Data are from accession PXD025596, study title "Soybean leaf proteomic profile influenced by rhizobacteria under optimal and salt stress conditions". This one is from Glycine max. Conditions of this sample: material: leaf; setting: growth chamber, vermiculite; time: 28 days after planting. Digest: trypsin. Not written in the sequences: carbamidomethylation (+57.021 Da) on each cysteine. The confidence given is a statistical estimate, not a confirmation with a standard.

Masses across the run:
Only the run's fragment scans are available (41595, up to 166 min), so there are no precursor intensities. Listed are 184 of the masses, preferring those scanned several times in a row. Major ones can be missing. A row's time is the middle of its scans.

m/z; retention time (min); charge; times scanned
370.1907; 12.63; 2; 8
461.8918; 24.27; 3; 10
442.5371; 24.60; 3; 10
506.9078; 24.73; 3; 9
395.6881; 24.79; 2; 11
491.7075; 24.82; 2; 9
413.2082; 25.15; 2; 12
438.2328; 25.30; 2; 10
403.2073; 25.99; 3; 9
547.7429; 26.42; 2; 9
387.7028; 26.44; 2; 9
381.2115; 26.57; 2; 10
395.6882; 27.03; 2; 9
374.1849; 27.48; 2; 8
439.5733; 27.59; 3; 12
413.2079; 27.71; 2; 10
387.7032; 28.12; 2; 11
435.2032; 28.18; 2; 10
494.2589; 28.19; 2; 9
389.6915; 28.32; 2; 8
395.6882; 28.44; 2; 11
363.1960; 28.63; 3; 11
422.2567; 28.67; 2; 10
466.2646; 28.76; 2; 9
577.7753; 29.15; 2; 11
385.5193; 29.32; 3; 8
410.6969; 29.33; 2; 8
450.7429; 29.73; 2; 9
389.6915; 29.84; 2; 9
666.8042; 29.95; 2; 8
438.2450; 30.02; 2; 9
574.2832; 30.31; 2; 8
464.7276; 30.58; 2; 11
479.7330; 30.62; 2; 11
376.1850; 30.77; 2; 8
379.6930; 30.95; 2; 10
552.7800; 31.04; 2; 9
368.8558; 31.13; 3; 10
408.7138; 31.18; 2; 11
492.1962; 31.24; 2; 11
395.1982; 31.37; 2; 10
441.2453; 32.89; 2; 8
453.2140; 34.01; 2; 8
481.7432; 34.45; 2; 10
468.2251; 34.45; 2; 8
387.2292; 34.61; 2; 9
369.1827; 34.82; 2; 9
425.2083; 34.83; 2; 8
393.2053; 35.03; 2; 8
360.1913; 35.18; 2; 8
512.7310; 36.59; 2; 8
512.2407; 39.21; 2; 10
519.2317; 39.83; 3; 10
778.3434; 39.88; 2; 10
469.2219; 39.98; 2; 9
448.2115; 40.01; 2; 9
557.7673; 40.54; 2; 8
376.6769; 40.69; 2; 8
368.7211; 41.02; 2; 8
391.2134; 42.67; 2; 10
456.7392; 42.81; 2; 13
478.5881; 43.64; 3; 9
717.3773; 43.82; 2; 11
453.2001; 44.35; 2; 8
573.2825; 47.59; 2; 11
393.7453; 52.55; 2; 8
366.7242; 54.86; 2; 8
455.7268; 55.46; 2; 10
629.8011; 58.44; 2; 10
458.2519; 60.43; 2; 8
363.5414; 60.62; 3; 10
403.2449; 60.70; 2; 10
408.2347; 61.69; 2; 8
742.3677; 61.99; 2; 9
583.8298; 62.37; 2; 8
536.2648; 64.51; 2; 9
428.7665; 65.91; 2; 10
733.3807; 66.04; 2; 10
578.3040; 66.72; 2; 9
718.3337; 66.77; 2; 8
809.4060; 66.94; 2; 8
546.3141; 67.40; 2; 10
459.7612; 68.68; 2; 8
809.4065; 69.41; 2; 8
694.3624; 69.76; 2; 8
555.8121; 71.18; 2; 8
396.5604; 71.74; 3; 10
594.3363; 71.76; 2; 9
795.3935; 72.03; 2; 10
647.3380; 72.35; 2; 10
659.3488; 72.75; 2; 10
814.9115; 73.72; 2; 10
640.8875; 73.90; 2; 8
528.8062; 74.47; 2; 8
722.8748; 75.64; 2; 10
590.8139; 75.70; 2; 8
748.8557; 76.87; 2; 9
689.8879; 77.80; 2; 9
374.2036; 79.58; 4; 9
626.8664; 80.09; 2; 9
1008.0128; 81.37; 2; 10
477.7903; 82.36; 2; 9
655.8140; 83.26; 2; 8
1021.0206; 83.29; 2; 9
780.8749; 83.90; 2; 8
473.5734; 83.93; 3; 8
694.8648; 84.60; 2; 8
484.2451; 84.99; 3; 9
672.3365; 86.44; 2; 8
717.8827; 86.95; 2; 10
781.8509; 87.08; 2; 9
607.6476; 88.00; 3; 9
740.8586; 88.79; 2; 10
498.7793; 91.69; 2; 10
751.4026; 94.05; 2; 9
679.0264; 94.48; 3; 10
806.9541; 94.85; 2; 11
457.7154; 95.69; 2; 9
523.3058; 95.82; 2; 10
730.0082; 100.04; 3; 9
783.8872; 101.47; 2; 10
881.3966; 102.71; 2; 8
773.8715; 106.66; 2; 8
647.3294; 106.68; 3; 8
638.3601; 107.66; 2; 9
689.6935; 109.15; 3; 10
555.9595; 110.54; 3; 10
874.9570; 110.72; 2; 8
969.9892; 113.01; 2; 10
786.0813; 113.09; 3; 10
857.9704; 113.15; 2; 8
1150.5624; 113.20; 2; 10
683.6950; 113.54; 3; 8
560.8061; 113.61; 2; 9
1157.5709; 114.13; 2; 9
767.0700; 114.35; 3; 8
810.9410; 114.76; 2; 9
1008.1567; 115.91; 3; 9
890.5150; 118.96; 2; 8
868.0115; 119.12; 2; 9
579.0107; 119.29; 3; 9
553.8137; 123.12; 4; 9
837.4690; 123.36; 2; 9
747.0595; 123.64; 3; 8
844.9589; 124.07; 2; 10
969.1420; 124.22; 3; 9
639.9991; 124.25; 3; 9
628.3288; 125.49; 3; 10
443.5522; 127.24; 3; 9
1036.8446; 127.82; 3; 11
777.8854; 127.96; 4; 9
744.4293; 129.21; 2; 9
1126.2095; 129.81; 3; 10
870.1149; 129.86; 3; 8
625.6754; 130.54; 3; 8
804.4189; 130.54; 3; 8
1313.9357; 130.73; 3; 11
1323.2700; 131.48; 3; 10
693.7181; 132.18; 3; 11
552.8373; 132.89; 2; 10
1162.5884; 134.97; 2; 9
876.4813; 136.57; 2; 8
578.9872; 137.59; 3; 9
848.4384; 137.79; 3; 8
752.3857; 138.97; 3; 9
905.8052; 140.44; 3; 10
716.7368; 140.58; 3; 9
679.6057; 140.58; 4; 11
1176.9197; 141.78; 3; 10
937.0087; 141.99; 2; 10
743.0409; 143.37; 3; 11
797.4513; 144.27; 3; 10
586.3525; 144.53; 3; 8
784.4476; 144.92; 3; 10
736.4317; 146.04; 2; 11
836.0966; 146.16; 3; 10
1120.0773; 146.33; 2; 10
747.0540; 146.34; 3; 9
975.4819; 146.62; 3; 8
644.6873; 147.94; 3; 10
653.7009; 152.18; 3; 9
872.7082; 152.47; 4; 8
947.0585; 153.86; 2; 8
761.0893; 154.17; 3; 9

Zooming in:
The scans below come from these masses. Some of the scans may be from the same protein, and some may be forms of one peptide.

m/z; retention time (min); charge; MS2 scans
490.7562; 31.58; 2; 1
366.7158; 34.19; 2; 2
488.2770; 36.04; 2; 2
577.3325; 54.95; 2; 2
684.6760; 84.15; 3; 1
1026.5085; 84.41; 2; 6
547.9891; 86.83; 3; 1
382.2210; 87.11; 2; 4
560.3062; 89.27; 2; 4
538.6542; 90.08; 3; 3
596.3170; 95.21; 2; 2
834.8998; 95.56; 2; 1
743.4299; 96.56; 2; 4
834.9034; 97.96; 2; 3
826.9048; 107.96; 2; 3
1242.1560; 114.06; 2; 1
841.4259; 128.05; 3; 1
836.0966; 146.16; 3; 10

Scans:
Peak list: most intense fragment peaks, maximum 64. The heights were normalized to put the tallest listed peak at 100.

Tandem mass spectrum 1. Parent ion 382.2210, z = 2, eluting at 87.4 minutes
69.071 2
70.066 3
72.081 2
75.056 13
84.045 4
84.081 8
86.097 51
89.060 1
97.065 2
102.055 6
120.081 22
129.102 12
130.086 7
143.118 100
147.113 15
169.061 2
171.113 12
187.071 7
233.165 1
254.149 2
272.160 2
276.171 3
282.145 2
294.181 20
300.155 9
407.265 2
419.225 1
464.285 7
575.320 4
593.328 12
Matches:
  GIEGLFK (confidence 99%)
From: Leghemoglobin reductase (LOC100788043, I1MRV6)
Peak assignments: 147.11 y1, 294.18 y2, 407.27 y3, 464.29 y4, 593.33 y5, 171.11 b2, 300.16 b3, 129.10 y1-H2O, 130.09 y1-NH3, 276.17 y2-H2O, 575.32 y5-H2O, 282.15 b3-H2O, 143.12 a2, 272.16 a3, 169.06 int EG-H2O, 187.07 int EG, 84.05 E-H2O immonium, 84.08 K-NH3 immonium, 86.10 L/I immonium, 102.06 E immonium, 120.08 F immonium

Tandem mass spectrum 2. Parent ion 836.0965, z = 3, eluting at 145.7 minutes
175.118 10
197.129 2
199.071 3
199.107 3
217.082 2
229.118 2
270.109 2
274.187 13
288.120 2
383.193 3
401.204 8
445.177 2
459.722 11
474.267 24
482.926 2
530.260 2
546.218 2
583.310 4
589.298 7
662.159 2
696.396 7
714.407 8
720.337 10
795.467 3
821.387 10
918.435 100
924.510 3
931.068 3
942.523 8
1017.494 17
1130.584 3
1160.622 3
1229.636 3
Matches:
  LGTEITVVEFASEIVPTMDAEVR (confidence 99%)
From: Leghemoglobin reductase (LOC100788043, I1MRV6)
Peak assignments: 175.12 y1, 274.19 y2, 474.27 y4, 589.30 y5, 720.34 y6, 821.39 y7, 918.44 y8, 459.72 y8^2, 1017.49 y9, 1130.58 y10, 401.20 b4, 714.41 b7, 942.52 b9, 1160.62 b11, 383.19 b4-H2O, 696.40 b7-H2O, 795.47 b8-H2O, 924.51 b9-H2O, 1229.64 b12-H2O, 197.13 int VP, 199.07 int SE-H2O, 199.11 int PT, 217.08 int SE, 229.12 int VE, 270.11 int GTE-H2O, 288.12 int GTE, 445.18 int PTMD

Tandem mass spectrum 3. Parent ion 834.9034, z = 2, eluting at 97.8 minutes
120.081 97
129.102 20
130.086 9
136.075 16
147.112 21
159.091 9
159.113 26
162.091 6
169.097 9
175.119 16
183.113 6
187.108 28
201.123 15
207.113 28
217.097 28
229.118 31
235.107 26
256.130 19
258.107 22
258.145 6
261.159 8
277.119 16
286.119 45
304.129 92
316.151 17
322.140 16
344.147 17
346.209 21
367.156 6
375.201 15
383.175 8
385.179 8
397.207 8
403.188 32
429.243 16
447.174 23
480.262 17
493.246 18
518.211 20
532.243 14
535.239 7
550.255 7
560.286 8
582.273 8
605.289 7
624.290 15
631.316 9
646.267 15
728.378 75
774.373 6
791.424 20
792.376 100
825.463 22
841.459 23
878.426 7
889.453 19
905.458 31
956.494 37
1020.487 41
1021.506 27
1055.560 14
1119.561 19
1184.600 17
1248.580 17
Matches:
  FSSVEVDLPAMM[Oxidation]AQK (confidence 95%)
From: Leghemoglobin reductase (LOC100788043, I1MRV6)
Peak assignments: 147.11 y1, 346.21 y3, 493.25 y4, 624.29 y5, 792.38 y7, 905.46 y8, 1020.49 y9, 1119.56 y10, 560.29 y10^2, 1248.58 y11, 235.11 b2, 322.14 b3, 550.26 b5, 129.10 y1-H2O, 130.09 y1-NH3, 258.15 y2-NH3, 728.38 y7-CH4SO, 841.46 y8-CH4SO, 956.49 y9-CH4SO, 1055.56 y10-CH4SO, 1184.60 y11-CH4SO, 217.10 b2-H2O, 304.13 b3-H2O, 532.24 b5-H2O, 631.32 b6-H2O, 207.11 a2, 159.11 int SV-CO, 169.10 int PA, 187.11 int SV, 201.12 int VE-CO, 229.12 int VE, 316.15 int SVE, 344.15 int EVD, 397.21 int DLPA, 447.17 int PAMM[Oxidation], 518.21 int PAMM[Oxidation]A, 646.27 int PAMM[Oxidation]AQ, 120.08 F immonium

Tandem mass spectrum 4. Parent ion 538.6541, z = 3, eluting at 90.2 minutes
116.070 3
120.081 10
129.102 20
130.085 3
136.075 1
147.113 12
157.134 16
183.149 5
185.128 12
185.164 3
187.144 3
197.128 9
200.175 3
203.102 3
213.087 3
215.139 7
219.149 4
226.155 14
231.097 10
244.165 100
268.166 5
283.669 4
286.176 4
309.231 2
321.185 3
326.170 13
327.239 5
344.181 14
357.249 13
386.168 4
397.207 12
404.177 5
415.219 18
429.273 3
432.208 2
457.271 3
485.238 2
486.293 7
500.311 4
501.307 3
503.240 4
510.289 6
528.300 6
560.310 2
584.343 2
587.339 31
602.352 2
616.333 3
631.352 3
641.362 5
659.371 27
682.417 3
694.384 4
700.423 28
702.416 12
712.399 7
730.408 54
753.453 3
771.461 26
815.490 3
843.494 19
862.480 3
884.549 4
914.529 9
Matches:
  KVVSSTGALALTEIPK (confidence 99%)
From: Leghemoglobin reductase (LOC100788043, I1MRV6)
Peak assignments: 147.11 y1, 244.17 y2, 357.25 y3, 486.29 y4, 587.34 y5, 700.42 y6, 771.46 y7, 884.55 y8, 327.24 b3, 501.31 b5, 602.35 b6, 659.37 b7, 730.41 b8, 843.49 b9, 914.53 b10, 129.10 y1-H2O, 130.09 y1-NH3, 226.16 y2-H2O, 682.42 y6-H2O, 753.45 y7-H2O, 309.23 b3-H2O, 584.34 b6-H2O, 641.36 b7-H2O, 321.19 b7-H2O^2, 712.40 b8-H2O, 200.18 a2, 702.42 a8, 157.13 int AL-CO, 185.13 int AL, 187.14 int LT-CO, 197.13 int LT-H2O, 203.10 int TE-CO, 213.09 int TE-H2O, 215.14 int LT, 231.10 int TE, 268.17 int VVS-H2O, 286.18 int VVS, 326.17 int LTE-H2O, 344.18 int LTE, 415.22 int ALTE

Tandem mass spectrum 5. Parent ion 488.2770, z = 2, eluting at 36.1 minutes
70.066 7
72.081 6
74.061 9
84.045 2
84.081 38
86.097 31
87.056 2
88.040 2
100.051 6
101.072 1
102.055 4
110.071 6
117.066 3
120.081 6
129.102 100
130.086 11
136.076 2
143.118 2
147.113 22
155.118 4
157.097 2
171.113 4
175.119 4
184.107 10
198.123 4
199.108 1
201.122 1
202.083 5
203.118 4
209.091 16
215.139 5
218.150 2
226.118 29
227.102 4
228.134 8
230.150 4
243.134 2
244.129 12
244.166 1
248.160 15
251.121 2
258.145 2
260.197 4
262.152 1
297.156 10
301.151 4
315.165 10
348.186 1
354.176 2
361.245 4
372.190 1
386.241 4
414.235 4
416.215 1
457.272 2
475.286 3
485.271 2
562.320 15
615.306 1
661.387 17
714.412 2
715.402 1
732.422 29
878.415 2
Matches:
  DKAVSNLTK (confidence 99%)
From: Leghemoglobin reductase (LOC100788043, I1MRV6)
Peak assignments: 147.11 y1, 248.16 y2, 361.25 y3, 475.29 y4, 562.32 y5, 661.39 y6, 732.42 y7, 244.13 b2, 315.17 b3, 414.24 b4, 615.31 b6, 129.10 y1-H2O, 130.09 y1-NH3, 230.15 y2-H2O, 457.27 y4-H2O, 714.41 y7-H2O, 715.40 y7-NH3, 226.12 b2-H2O, 227.10 b2-NH3, 297.16 b3-H2O, 199.11 b4-NH3^2, 88.04 a1, 386.24 a4, 143.12 int AV-CO, 171.11 int AV, 202.08 int SN, 215.14 int LT, 228.13 int NL, 258.15 int AVS, 301.15 int VSN, 372.19 int AVSN, 416.22 int SNLT, 72.08 V immonium, 74.06 T immonium, 84.08 K-NH3 immonium, 86.10 L/I immonium, 87.06 N immonium

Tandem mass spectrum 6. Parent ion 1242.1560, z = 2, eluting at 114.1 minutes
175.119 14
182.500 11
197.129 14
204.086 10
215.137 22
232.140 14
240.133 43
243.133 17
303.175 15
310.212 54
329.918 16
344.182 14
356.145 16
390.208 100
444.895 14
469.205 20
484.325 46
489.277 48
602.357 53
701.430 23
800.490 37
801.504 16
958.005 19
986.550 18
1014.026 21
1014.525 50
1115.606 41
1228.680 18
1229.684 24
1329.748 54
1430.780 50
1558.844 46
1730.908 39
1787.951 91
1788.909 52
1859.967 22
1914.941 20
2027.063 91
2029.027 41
Matches:
  LTLEPAAGGDQTTLEADVVLVSAGR (confidence 99%)
From: Leghemoglobin reductase (LOC100788043, I1MRV6)
Peak assignments: 175.12 y1, 232.14 y2, 303.18 y3, 390.21 y4, 489.28 y5, 602.36 y6, 701.43 y7, 800.49 y8, 986.55 y10, 1115.61 y11, 1228.68 y12, 1329.75 y13, 1430.78 y14, 1558.84 y15, 1730.91 y17, 2027.06 y21, 1014.03 y21^2, 215.14 b2, 197.13 b2-H2O, 310.21 b3-H2O, 240.13 int PAA, 243.13 int LE, 344.18 int TLE, 469.21 int PAAGGD, 1014.53 y21^2+i, 1229.68 y12+i

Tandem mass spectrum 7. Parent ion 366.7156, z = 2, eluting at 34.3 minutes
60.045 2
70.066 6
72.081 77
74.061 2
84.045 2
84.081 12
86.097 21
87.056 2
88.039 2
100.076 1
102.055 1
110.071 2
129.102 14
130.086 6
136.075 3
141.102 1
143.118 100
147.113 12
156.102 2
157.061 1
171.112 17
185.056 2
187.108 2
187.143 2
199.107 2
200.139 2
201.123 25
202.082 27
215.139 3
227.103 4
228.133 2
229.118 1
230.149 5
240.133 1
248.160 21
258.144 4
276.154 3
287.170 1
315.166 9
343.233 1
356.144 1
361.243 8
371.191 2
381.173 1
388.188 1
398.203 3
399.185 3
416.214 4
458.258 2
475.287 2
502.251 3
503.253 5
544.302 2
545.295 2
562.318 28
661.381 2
Relative to scan 5, the neutral mass is about 243.12 Da lighter. Recurring here: that scan's y1, y2, y3, y4, y5 and y6. Shifted by that mass: scan 5's b4 to 171.11 (b2 here).
Matches:
  AVSNLTK (confidence 98%)
From: Leghemoglobin reductase (LOC100788043, I1MRV6)
Peak assignments: 147.11 y1, 248.16 y2, 361.24 y3, 475.29 y4, 562.32 y5, 661.38 y6, 171.11 b2, 258.14 b3, 129.10 y1-H2O, 130.09 y1-NH3, 343.23 y3-H2O, 458.26 y4-NH3, 544.30 y5-H2O, 545.30 y5-NH3, 240.13 b3-H2O, 143.12 a2, 230.15 a3, 187.11 int VS, 187.14 int LT-CO, 200.14 int NL-CO, 202.08 int SN, 215.14 int LT, 228.13 int NL, 315.17 int SNL, 416.21 int SNLT, 60.05 S immonium, 72.08 V immonium, 74.06 T immonium, 84.08 K-NH3 immonium, 86.10 L/I immonium, 87.06 N immonium

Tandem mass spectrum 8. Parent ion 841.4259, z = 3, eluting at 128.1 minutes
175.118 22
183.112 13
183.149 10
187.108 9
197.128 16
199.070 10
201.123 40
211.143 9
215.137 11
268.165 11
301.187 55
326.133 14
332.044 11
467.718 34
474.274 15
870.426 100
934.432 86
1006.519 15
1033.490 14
Relative to scan 2, this peptide measures about 15.99 Da heavier. The peaks in common include that scan's y1 and y4. Shifted by that mass, divided by the ion's charge: that scan's y8 to 934.43, y8^2 to 467.72, y9 to 1033.49.
Matches:
  LGTEITVVEFASEIVPTM[Oxidation]DAEVR (confidence 60%)
From: Leghemoglobin reductase (LOC100788043, I1MRV6), if the peptide is right
Peak assignments: 175.12 y1, 474.27 y4, 934.43 y8, 467.72 y8^2, 1033.49 y9, 870.43 y8-CH4SO

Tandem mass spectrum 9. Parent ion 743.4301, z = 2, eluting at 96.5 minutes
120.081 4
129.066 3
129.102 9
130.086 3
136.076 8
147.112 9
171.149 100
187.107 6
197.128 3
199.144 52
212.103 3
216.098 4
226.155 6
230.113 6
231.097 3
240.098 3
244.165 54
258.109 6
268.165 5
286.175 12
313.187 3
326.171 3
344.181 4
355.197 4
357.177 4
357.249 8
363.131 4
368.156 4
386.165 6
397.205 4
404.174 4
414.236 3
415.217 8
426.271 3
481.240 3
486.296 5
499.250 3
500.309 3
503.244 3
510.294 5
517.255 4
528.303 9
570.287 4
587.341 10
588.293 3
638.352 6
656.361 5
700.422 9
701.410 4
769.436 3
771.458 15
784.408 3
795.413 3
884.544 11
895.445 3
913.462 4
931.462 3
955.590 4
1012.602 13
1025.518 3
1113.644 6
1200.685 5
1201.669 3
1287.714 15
Against scan 4, the neutral mass is about 128.09 Da lighter. Recurring here: scan 4's y1, y2, y3, y4, y5, y6, y7 and y8. Shifted by that mass: scan 4's b3 to 199.14 (b2 here).
Matches:
  VVSSTGALALTEIPK (confidence 99%)
From: Leghemoglobin reductase (LOC100788043, I1MRV6)
Peak assignments: 147.11 y1, 244.17 y2, 357.25 y3, 486.30 y4, 587.34 y5, 700.42 y6, 771.46 y7, 884.54 y8, 955.59 y9, 1012.60 y10, 1113.64 y11, 1200.69 y12, 1287.71 y13, 199.14 b2, 286.18 b3, 129.10 y1-H2O, 130.09 y1-NH3, 226.16 y2-H2O, 268.17 b3-H2O, 355.20 b4-H2O, 171.15 a2, 129.07 int GA, 187.11 int VS, 212.10 int TGA-H2O, 230.11 int TGA, 231.10 int TE, 313.19 int GALA, 326.17 int LTE-H2O, 344.18 int LTE, 415.22 int ALTE

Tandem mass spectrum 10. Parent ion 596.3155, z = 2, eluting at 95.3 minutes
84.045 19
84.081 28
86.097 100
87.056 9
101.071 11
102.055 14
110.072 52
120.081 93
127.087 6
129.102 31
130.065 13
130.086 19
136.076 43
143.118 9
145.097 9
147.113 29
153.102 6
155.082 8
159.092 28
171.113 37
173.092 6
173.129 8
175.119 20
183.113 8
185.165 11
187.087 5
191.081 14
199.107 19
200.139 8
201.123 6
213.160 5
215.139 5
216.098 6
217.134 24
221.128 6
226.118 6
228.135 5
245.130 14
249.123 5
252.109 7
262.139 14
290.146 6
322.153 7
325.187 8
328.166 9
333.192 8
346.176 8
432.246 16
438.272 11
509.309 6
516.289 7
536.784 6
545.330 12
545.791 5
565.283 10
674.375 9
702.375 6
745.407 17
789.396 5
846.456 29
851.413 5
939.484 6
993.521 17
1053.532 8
Matches:
  TPFTAELGLDK (confidence 99%)
From: a variant or close relative of Leghemoglobin reductase (LOC100788043, I1MRV6)
Peak assignments: 147.11 y1, 262.14 y2, 432.25 y4, 545.33 y5, 674.38 y6, 745.41 y7, 846.46 y8, 993.52 y9, 545.79 y10^2, 199.11 b2, 346.18 b3, 129.10 y1-H2O, 130.09 y1-NH3, 536.78 y10-H2O^2, 328.17 b3-H2O, 171.11 a2, 145.10 int TA-CO, 155.08 int TA-H2O, 173.09 int TA, 217.13 int PF-CO, 221.13 int FT-CO, 245.13 int PF, 249.12 int FT, 84.05 E-H2O immonium, 84.08 K-NH3 immonium, 86.10 L/I immonium, 102.06 E immonium, 120.08 F immonium

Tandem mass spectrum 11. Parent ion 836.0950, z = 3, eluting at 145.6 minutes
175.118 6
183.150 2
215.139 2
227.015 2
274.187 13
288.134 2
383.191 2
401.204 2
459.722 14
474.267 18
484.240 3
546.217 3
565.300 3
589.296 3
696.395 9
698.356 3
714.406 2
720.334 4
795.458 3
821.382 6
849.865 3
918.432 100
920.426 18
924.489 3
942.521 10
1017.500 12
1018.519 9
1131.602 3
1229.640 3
The same precursor as scan 2 and at about the same time. Shared peaks include that scan's y2, y4, y5, y6, y7, y8, y8^2 and y9.
Matches:
  LGTEITVVEFASEIVPTMDAEVR (confidence 99%)
From: Leghemoglobin reductase (LOC100788043, I1MRV6)
Peak assignments: 175.12 y1, 274.19 y2, 474.27 y4, 589.30 y5, 720.33 y6, 821.38 y7, 918.43 y8, 459.72 y8^2, 1017.50 y9, 401.20 b4, 714.41 b7, 942.52 b9, 383.19 b4-H2O, 696.40 b7-H2O, 795.46 b8-H2O, 1229.64 b12-H2O, 215.14 int IT

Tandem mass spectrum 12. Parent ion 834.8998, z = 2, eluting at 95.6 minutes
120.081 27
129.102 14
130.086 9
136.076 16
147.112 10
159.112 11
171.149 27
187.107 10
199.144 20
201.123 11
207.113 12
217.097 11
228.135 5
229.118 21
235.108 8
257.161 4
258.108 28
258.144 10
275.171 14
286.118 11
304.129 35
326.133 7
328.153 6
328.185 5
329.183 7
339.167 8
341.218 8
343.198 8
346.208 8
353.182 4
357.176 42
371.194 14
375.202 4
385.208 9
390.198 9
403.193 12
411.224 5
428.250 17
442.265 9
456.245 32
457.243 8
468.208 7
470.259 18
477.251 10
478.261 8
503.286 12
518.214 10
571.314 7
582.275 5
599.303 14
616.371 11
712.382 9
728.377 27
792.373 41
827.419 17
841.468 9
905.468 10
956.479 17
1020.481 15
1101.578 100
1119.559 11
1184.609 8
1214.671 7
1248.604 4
Same precursor as scan 3, but 2 min earlier. A modification may sit on another residue here, which would move the fragments between the two sites. The peaks in common include that scan's b2, y1, y3, y7, y8, y9, y10 and y11.
Matches:
  FSSVEVDLPAM[Oxidation]MAQK (confidence 95%)
From: Leghemoglobin reductase (LOC100788043, I1MRV6)
Peak assignments: 147.11 y1, 275.17 y2, 346.21 y3, 477.25 y4, 792.37 y7, 905.47 y8, 1020.48 y9, 1119.56 y10, 1248.60 y11, 235.11 b2, 129.10 y1-H2O, 130.09 y1-NH3, 257.16 y2-H2O, 258.14 y2-NH3, 329.18 y3-NH3, 728.38 y7-CH4SO, 217.10 b2-H2O, 304.13 b3-H2O, 403.19 b4-H2O, 956.48 b9-H2O, 207.11 a2, 518.21 int PAM[Oxidation]MA, 120.08 F immonium
Looks chimeric with: VVEGAIPETSALLDQK, charge 2, m/z 835.45; its peaks: 199.14 b2, 328.19 b3, 385.21 b4, 390.20 y3, 456.25 b5, 503.29 y4, 616.37 y5, 1101.58 y10

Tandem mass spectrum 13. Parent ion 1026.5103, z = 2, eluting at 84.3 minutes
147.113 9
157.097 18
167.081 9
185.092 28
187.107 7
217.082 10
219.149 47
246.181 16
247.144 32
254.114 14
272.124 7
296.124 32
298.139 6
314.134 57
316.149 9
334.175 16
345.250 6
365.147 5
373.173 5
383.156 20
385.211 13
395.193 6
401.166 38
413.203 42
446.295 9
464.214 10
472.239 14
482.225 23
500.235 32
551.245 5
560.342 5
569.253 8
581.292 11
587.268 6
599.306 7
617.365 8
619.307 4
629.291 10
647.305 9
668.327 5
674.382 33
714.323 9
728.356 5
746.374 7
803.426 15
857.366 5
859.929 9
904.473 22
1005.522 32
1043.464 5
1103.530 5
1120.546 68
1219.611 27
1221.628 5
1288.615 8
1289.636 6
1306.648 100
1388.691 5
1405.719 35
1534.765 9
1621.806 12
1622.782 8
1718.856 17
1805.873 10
Matches:
  FVSPSEVSVDTTEGGNTVVK (confidence 99%)
From: Leghemoglobin reductase (LOC100788043, I1MRV6)
Peak assignments: 147.11 y1, 246.18 y2, 345.25 y3, 446.30 y4, 560.34 y5, 617.37 y6, 674.38 y7, 803.43 y8, 904.47 y9, 1005.52 y10, 1120.55 y11, 1219.61 y12, 1306.65 y13, 1405.72 y14, 1534.77 y15, 1621.81 y16, 1718.86 y17, 859.93 y17^2, 1805.87 y18, 247.14 b2, 334.18 b3, 647.31 b6, 746.37 b7, 1103.53 y11-NH3, 1289.64 y13-NH3, 1388.69 y14-NH3, 629.29 b6-H2O, 728.36 b7-H2O, 219.15 a2, 619.31 a6, 157.10 int SP-CO, 167.08 int SP-H2O, 185.09 int SP, 187.11 int VS, 217.08 int SE, 254.11 int SPS-H2O, 272.12 int SPS, 296.12 int PSE-H2O, 298.14 int SEV-H2O, 314.13 int PSE, 316.15 int SEV, 401.17 int SPSE, 413.20 int PSEV, 500.24 int PSEVS, 599.31 int PSEVSV

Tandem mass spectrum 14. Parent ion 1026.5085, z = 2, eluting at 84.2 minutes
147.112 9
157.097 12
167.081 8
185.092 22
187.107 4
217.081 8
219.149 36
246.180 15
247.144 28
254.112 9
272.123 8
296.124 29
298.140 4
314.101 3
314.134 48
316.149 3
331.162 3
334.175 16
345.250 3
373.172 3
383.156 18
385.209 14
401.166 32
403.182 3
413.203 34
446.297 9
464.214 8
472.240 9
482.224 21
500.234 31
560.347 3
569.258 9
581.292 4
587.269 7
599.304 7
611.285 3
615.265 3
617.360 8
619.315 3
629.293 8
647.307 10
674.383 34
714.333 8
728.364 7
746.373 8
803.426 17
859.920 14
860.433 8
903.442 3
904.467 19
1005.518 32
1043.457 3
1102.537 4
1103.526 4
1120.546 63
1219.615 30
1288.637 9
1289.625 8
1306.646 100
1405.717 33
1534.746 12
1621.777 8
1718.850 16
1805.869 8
The same precursor as scan 13 and at about the same time. Recurring here: that scan's y12, y13, y14, y15, y16, y17, y17^2 and y18.
Matches:
  FVSPSEVSVDTTEGGNTVVK (confidence 99%)
From: Leghemoglobin reductase (LOC100788043, I1MRV6)
Peak assignments: 147.11 y1, 246.18 y2, 345.25 y3, 446.30 y4, 560.35 y5, 617.36 y6, 674.38 y7, 803.43 y8, 904.47 y9, 1005.52 y10, 1120.55 y11, 1219.62 y12, 1306.65 y13, 1405.72 y14, 1534.75 y15, 1621.78 y16, 1718.85 y17, 859.92 y17^2, 1805.87 y18, 903.44 y18^2, 247.14 b2, 334.18 b3, 647.31 b6, 746.37 b7, 1102.54 y11-H2O, 1103.53 y11-NH3, 1288.64 y13-H2O, 1289.63 y13-NH3, 629.29 b6-H2O, 728.36 b7-H2O, 219.15 a2, 157.10 int SP-CO, 167.08 int SP-H2O, 185.09 int SP, 187.11 int VS, 217.08 int SE, 254.11 int SPS-H2O, 272.12 int SPS, 296.12 int PSE-H2O, 298.14 int SEV-H2O, 314.13 int PSE, 316.15 int SEV, 401.17 int SPSE, 403.18 int SEVS, 413.20 int PSEV, 500.23 int PSEVS, 599.30 int PSEVSV

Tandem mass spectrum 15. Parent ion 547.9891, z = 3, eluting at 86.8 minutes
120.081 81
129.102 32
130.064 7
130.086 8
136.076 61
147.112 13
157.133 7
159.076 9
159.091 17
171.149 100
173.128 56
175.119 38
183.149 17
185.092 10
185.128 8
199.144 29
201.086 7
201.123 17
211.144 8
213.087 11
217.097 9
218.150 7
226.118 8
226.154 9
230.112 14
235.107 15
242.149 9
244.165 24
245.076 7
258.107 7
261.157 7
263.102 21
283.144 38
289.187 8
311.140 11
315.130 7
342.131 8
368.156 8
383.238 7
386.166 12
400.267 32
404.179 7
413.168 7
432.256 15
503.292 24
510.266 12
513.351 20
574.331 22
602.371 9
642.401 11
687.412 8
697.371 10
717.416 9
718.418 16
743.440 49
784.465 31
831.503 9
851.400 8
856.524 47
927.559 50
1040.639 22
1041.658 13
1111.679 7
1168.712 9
Compared with scan 9, the neutral mass is about 156.10 Da heavier. Recurring here: scan 9's b2. Moved by the same mass: scan 9's y2 to 400.27 (y3 here), y3 to 513.35 (y4 here), y4 to 642.40 (y5 here), y5 to 743.44 (y6 here), y6 to 856.52 (y7 here).
Matches:
  VVSSTGALALTEIPKR (confidence 99%)
From: Leghemoglobin reductase (LOC100788043, I1MRV6)
Peak assignments: 175.12 y1, 400.27 y3, 513.35 y4, 642.40 y5, 743.44 y6, 856.52 y7, 927.56 y8, 1040.64 y9, 1111.68 y10, 1168.71 y11, 199.14 b2, 383.24 y3-NH3, 171.15 a2, 230.11 int TGA, 242.15 int GAL

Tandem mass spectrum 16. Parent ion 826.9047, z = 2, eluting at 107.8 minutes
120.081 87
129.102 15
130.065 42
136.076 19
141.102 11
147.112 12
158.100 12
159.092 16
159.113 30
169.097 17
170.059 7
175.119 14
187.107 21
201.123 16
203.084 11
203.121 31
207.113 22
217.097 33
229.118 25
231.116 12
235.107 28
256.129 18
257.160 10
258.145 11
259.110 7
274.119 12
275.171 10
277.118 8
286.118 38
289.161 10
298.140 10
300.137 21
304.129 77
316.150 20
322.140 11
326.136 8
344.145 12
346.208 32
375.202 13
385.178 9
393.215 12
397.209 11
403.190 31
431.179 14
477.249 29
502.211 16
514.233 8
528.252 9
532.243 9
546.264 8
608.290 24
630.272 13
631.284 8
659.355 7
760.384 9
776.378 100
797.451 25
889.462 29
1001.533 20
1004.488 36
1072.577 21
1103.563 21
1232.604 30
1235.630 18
Compared with scan 12, the neutral mass is about 15.99 Da lighter. The peaks in common include that scan's b2, y1, y2, y3 and y4. Shifted by that mass: scan 12's y7 to 776.38, y8 to 889.46, y9 to 1004.49, y10 to 1103.56, y11 to 1232.60.
Matches:
  FSSVEVDLPAMMAQK (confidence 99%)
From: Leghemoglobin reductase (LOC100788043, I1MRV6)
Peak assignments: 147.11 y1, 275.17 y2, 346.21 y3, 477.25 y4, 608.29 y5, 776.38 y7, 889.46 y8, 1004.49 y9, 1103.56 y10, 1232.60 y11, 235.11 b2, 322.14 b3, 129.10 y1-H2O, 257.16 y2-H2O, 258.15 y2-NH3, 217.10 b2-H2O, 304.13 b3-H2O, 532.24 b5-H2O, 207.11 a2, 141.10 int PA-CO, 159.11 int SV-CO, 169.10 int PA, 187.11 int SV, 201.12 int VE-CO, 203.08 int AM, 229.12 int VE, 298.14 int SVE-H2O, 300.14 int PAM, 316.15 int SVE, 326.14 int EVD-H2O, 344.15 int EVD, 397.21 int DLPA, 431.18 int PAMM, 502.21 int PAMMA, 630.27 int PAMMAQ, 120.08 F immonium

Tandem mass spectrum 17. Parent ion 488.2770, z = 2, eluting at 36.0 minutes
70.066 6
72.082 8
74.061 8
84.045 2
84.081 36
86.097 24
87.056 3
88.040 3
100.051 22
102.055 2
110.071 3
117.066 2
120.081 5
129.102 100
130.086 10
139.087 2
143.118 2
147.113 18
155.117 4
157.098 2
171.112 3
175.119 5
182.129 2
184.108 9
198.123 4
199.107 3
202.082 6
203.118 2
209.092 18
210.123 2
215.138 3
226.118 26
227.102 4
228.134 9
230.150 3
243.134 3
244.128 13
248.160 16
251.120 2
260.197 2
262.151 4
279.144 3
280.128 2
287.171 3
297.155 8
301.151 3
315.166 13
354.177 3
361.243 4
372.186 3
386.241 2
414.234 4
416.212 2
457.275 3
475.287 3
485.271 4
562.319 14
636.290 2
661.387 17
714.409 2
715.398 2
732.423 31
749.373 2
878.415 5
Same precursor as scan 5 and at about the same time. Recurring here: scan 5's b4, y1, y2, y3, y4, y5, y6 and y7.
Matches:
  DKAVSNLTK (confidence 99%)
From: Leghemoglobin reductase (LOC100788043, I1MRV6)
Peak assignments: 147.11 y1, 248.16 y2, 361.24 y3, 475.29 y4, 562.32 y5, 661.39 y6, 732.42 y7, 244.13 b2, 315.17 b3, 414.23 b4, 129.10 y1-H2O, 130.09 y1-NH3, 230.15 y2-H2O, 457.28 y4-H2O, 714.41 y7-H2O, 715.40 y7-NH3, 226.12 b2-H2O, 227.10 b2-NH3, 297.16 b3-H2O, 199.11 b4-NH3^2, 88.04 a1, 287.17 a3, 386.24 a4, 143.12 int AV-CO, 171.11 int AV, 202.08 int SN, 215.14 int LT, 228.13 int NL, 301.15 int VSN, 372.19 int AVSN, 416.21 int SNLT, 72.08 V immonium, 74.06 T immonium, 84.08 K-NH3 immonium, 86.10 L/I immonium, 87.06 N immonium

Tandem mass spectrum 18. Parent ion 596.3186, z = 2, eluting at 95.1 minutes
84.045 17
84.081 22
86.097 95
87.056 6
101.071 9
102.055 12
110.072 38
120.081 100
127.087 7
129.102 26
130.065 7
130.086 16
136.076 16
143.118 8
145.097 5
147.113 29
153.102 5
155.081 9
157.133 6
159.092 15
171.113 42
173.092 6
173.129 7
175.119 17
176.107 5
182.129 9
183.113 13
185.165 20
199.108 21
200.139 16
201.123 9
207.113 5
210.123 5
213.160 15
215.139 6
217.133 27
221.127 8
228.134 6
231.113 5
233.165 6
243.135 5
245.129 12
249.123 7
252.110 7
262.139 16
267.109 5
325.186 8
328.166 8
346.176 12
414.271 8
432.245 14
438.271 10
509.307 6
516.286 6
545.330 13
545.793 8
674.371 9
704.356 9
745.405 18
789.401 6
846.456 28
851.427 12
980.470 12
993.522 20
Same precursor as scan 10 and at about the same time. The peaks in common include that scan's y2, y4, y5, y6, y7, y8, y9 and y10^2.
Matches:
  TPFTAELGLDK (confidence 99%)
From: a variant or close relative of Leghemoglobin reductase (LOC100788043, I1MRV6)
Peak assignments: 147.11 y1, 262.14 y2, 432.25 y4, 545.33 y5, 674.37 y6, 745.41 y7, 846.46 y8, 993.52 y9, 545.79 y10^2, 199.11 b2, 346.18 b3, 129.10 y1-H2O, 130.09 y1-NH3, 328.17 b3-H2O, 171.11 a2, 145.10 int TA-CO, 155.08 int TA-H2O, 173.09 int TA, 215.14 int EL-CO, 217.13 int PF-CO, 221.13 int FT-CO, 231.11 int FT-H2O, 243.14 int EL, 245.13 int PF, 249.12 int FT, 84.05 E-H2O immonium, 84.08 K-NH3 immonium, 86.10 L/I immonium, 102.06 E immonium, 120.08 F immonium

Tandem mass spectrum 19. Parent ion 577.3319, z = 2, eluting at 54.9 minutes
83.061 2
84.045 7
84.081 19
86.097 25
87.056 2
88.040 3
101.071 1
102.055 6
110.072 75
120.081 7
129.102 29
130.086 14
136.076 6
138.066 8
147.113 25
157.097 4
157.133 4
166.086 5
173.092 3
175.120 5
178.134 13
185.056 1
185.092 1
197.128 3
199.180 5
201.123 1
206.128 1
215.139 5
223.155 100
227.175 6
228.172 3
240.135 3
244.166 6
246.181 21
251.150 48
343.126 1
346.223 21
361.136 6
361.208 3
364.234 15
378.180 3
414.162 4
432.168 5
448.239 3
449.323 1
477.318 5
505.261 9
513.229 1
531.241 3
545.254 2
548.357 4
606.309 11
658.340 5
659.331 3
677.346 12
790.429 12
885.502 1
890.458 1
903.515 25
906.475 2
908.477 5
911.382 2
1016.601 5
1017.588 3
Matches:
  HIIIATGSDVK (confidence 99%)
From: Leghemoglobin reductase (LOC100788043, I1MRV6)
Peak assignments: 147.11 y1, 246.18 y2, 361.21 y3, 448.24 y4, 505.26 y5, 606.31 y6, 677.35 y7, 790.43 y8, 903.52 y9, 1016.60 y10, 251.15 b2, 364.23 b3, 477.32 b4, 548.36 b5, 908.48 b9, 129.10 y1-H2O, 130.09 y1-NH3, 228.17 y2-H2O, 659.33 y7-H2O, 885.50 y9-H2O, 346.22 b3-H2O, 223.16 a2, 449.32 a4, 173.09 int AT, 199.18 int II-CO, 227.18 int II, 361.14 int TGSD, 84.08 K-NH3 immonium, 86.10 L/I immonium, 88.04 D immonium, 110.07 H immonium

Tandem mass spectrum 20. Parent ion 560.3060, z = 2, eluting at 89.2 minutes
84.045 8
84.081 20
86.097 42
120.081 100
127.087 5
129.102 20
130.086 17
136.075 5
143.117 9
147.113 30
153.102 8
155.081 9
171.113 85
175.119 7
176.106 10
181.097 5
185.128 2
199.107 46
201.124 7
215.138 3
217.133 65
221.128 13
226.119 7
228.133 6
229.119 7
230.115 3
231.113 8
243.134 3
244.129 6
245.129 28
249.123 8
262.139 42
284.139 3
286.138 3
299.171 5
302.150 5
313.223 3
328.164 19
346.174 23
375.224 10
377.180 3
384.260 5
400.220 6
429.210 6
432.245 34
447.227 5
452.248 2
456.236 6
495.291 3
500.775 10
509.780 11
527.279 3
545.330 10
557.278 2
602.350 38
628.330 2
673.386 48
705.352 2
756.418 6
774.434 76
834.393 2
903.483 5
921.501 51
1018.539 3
Matches:
  TPFTAGLGLDK (confidence 99%)
From: Leghemoglobin reductase (LOC100788043, I1MRV6)
Peak assignments: 147.11 y1, 262.14 y2, 375.22 y3, 432.25 y4, 545.33 y5, 602.35 y6, 673.39 y7, 774.43 y8, 921.50 y9, 509.78 y10^2, 199.11 b2, 346.17 b3, 447.23 b4, 129.10 y1-H2O, 130.09 y1-NH3, 244.13 y2-H2O, 756.42 y8-H2O, 903.48 y9-H2O, 452.25 y9-H2O^2, 500.78 y10-H2O^2, 181.10 b2-H2O, 328.16 b3-H2O, 429.21 b4-H2O, 171.11 a2, 201.12 int LD-CO, 217.13 int PF-CO, 221.13 int FT-CO, 228.13 int GLG, 229.12 int LD, 230.12 int TAG, 231.11 int FT-H2O, 245.13 int PF, 249.12 int FT, 286.14 int GLD, 299.17 int AGLG, 377.18 int FTAG, 84.08 K-NH3 immonium, 86.10 L/I immonium, 120.08 F immonium

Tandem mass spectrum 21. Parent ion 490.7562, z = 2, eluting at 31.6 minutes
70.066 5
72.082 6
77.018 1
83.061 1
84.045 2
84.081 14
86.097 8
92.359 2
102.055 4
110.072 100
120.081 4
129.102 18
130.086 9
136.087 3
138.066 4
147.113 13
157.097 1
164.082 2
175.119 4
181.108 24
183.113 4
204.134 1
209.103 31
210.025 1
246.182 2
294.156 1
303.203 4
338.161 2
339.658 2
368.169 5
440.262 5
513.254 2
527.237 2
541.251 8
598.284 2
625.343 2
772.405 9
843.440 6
Matches:
  HAFANHGVK (confidence 99%)
From: Leghemoglobin reductase (LOC100788043, I1MRV6)
Peak assignments: 147.11 y1, 246.18 y2, 303.20 y3, 440.26 y4, 625.34 y6, 772.41 y7, 843.44 y8, 209.10 b2, 541.25 b5, 339.66 b6^2, 368.17 b7^2, 129.10 y1-H2O, 130.09 y1-NH3, 338.16 b3-H2O, 181.11 a2, 513.25 a5, 157.10 int GV, 294.16 int HGV, 72.08 V immonium, 84.08 K-NH3 immonium, 110.07 H immonium, 120.08 F immonium

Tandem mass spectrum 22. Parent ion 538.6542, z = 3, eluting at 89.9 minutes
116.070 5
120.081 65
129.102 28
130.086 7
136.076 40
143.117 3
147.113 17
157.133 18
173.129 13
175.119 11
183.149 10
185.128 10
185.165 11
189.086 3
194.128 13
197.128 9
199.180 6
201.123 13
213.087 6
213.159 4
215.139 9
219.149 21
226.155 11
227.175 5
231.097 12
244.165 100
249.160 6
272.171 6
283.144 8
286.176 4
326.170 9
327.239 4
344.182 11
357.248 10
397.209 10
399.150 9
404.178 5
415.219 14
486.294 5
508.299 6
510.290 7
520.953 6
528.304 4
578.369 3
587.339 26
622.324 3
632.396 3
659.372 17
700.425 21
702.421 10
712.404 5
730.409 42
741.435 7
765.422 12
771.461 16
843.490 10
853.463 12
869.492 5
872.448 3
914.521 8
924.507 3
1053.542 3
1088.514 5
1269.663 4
Same precursor as scan 4 and at about the same time. Recurring here: scan 4's b9, y1, y2, y3, y4, y5, y6 and y7.
Matches:
  KVVSSTGALALTEIPK (confidence 99%)
From: Leghemoglobin reductase (LOC100788043, I1MRV6)
Peak assignments: 147.11 y1, 244.17 y2, 357.25 y3, 486.29 y4, 587.34 y5, 700.43 y6, 771.46 y7, 327.24 b3, 659.37 b7, 730.41 b8, 843.49 b9, 129.10 y1-H2O, 130.09 y1-NH3, 226.16 y2-H2O, 712.40 b8-H2O, 286.18 int VVS, 326.17 int LTE-H2O, 344.18 int LTE, 415.22 int ALTE

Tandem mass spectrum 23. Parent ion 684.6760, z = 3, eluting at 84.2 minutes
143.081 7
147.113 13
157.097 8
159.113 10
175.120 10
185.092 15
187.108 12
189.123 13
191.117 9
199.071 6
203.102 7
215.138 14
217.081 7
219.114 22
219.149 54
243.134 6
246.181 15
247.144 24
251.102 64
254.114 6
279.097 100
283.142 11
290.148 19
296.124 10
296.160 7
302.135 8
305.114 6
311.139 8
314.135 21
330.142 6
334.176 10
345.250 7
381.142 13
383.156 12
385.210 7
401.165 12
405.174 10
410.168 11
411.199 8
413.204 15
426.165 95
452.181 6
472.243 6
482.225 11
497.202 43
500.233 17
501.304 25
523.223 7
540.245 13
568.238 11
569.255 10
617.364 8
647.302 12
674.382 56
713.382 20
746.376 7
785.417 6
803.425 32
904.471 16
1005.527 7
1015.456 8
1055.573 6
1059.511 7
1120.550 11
Same neutral mass as scan 13, at another charge and at about the same time. Recurring here: scan 13's y2, y3, y6, y7, y8, y9, y10 and y11.
Matches:
  FVSPSEVSVDTTEGGNTVVK (confidence 99%)
From: Leghemoglobin reductase (LOC100788043, I1MRV6)
Peak assignments: 147.11 y1, 246.18 y2, 345.25 y3, 617.36 y6, 674.38 y7, 803.43 y8, 904.47 y9, 1005.53 y10, 1120.55 y11, 247.14 b2, 334.18 b3, 647.30 b6, 746.38 b7, 215.14 y4-NH3^2, 785.42 y8-H2O, 219.15 a2, 296.12 int PSE-H2O, 302.14 int SVD, 314.14 int PSE, 330.14 int GGNT, 401.17 int SPSE, 413.20 int PSEV, 500.23 int PSEVS

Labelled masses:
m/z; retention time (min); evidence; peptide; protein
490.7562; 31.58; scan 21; HAFANHGVK; Leghemoglobin reductase (I1MRV6)
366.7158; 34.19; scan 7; AVSNLTK; Leghemoglobin reductase (I1MRV6)
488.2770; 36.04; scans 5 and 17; DKAVSNLTK; Leghemoglobin reductase (I1MRV6)
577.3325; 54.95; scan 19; HIIIATGSDVK; Leghemoglobin reductase (I1MRV6)
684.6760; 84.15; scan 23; FVSPSEVSVDTTEGGNTVVK; Leghemoglobin reductase (I1MRV6)
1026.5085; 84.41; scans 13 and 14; FVSPSEVSVDTTEGGNTVVK; Leghemoglobin reductase (I1MRV6)
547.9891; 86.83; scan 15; VVSSTGALALTEIPKR; Leghemoglobin reductase (I1MRV6)
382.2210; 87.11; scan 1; GIEGLFK; Leghemoglobin reductase (I1MRV6)
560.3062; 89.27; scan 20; TPFTAGLGLDK; Leghemoglobin reductase (I1MRV6)
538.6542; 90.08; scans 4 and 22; KVVSSTGALALTEIPK; Leghemoglobin reductase (I1MRV6)
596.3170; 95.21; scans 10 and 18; TPFTAELGLDK; a variant or close relative of Leghemoglobin reductase (I1MRV6)
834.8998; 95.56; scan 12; FSSVEVDLPAM[Oxidation]MAQK; Leghemoglobin reductase (I1MRV6)
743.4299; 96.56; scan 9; VVSSTGALALTEIPK; Leghemoglobin reductase (I1MRV6)
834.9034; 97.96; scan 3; FSSVEVDLPAMM[Oxidation]AQK; Leghemoglobin reductase (I1MRV6)
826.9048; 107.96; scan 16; FSSVEVDLPAMMAQK; Leghemoglobin reductase (I1MRV6)
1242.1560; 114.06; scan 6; LTLEPAAGGDQTTLEADVVLVSAGR; Leghemoglobin reductase (I1MRV6)
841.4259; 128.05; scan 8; LGTEITVVEFASEIVPTM[Oxidation]DAEVR (uncertain); Leghemoglobin reductase (I1MRV6), if the peptide is right
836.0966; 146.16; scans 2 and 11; LGTEITVVEFASEIVPTMDAEVR; Leghemoglobin reductase (I1MRV6)

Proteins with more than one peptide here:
- Scans 1, 2, 3, 4, 5, 6, 7, 9, 10, 11, 12, 13, 14, 15, 16, 17, 18, 19, 20, 21, 22 and 23: 14 peptides of Leghemoglobin reductase (LOC100788043, I1MRV6) or of its close relatives. Scan 8 may belong here too.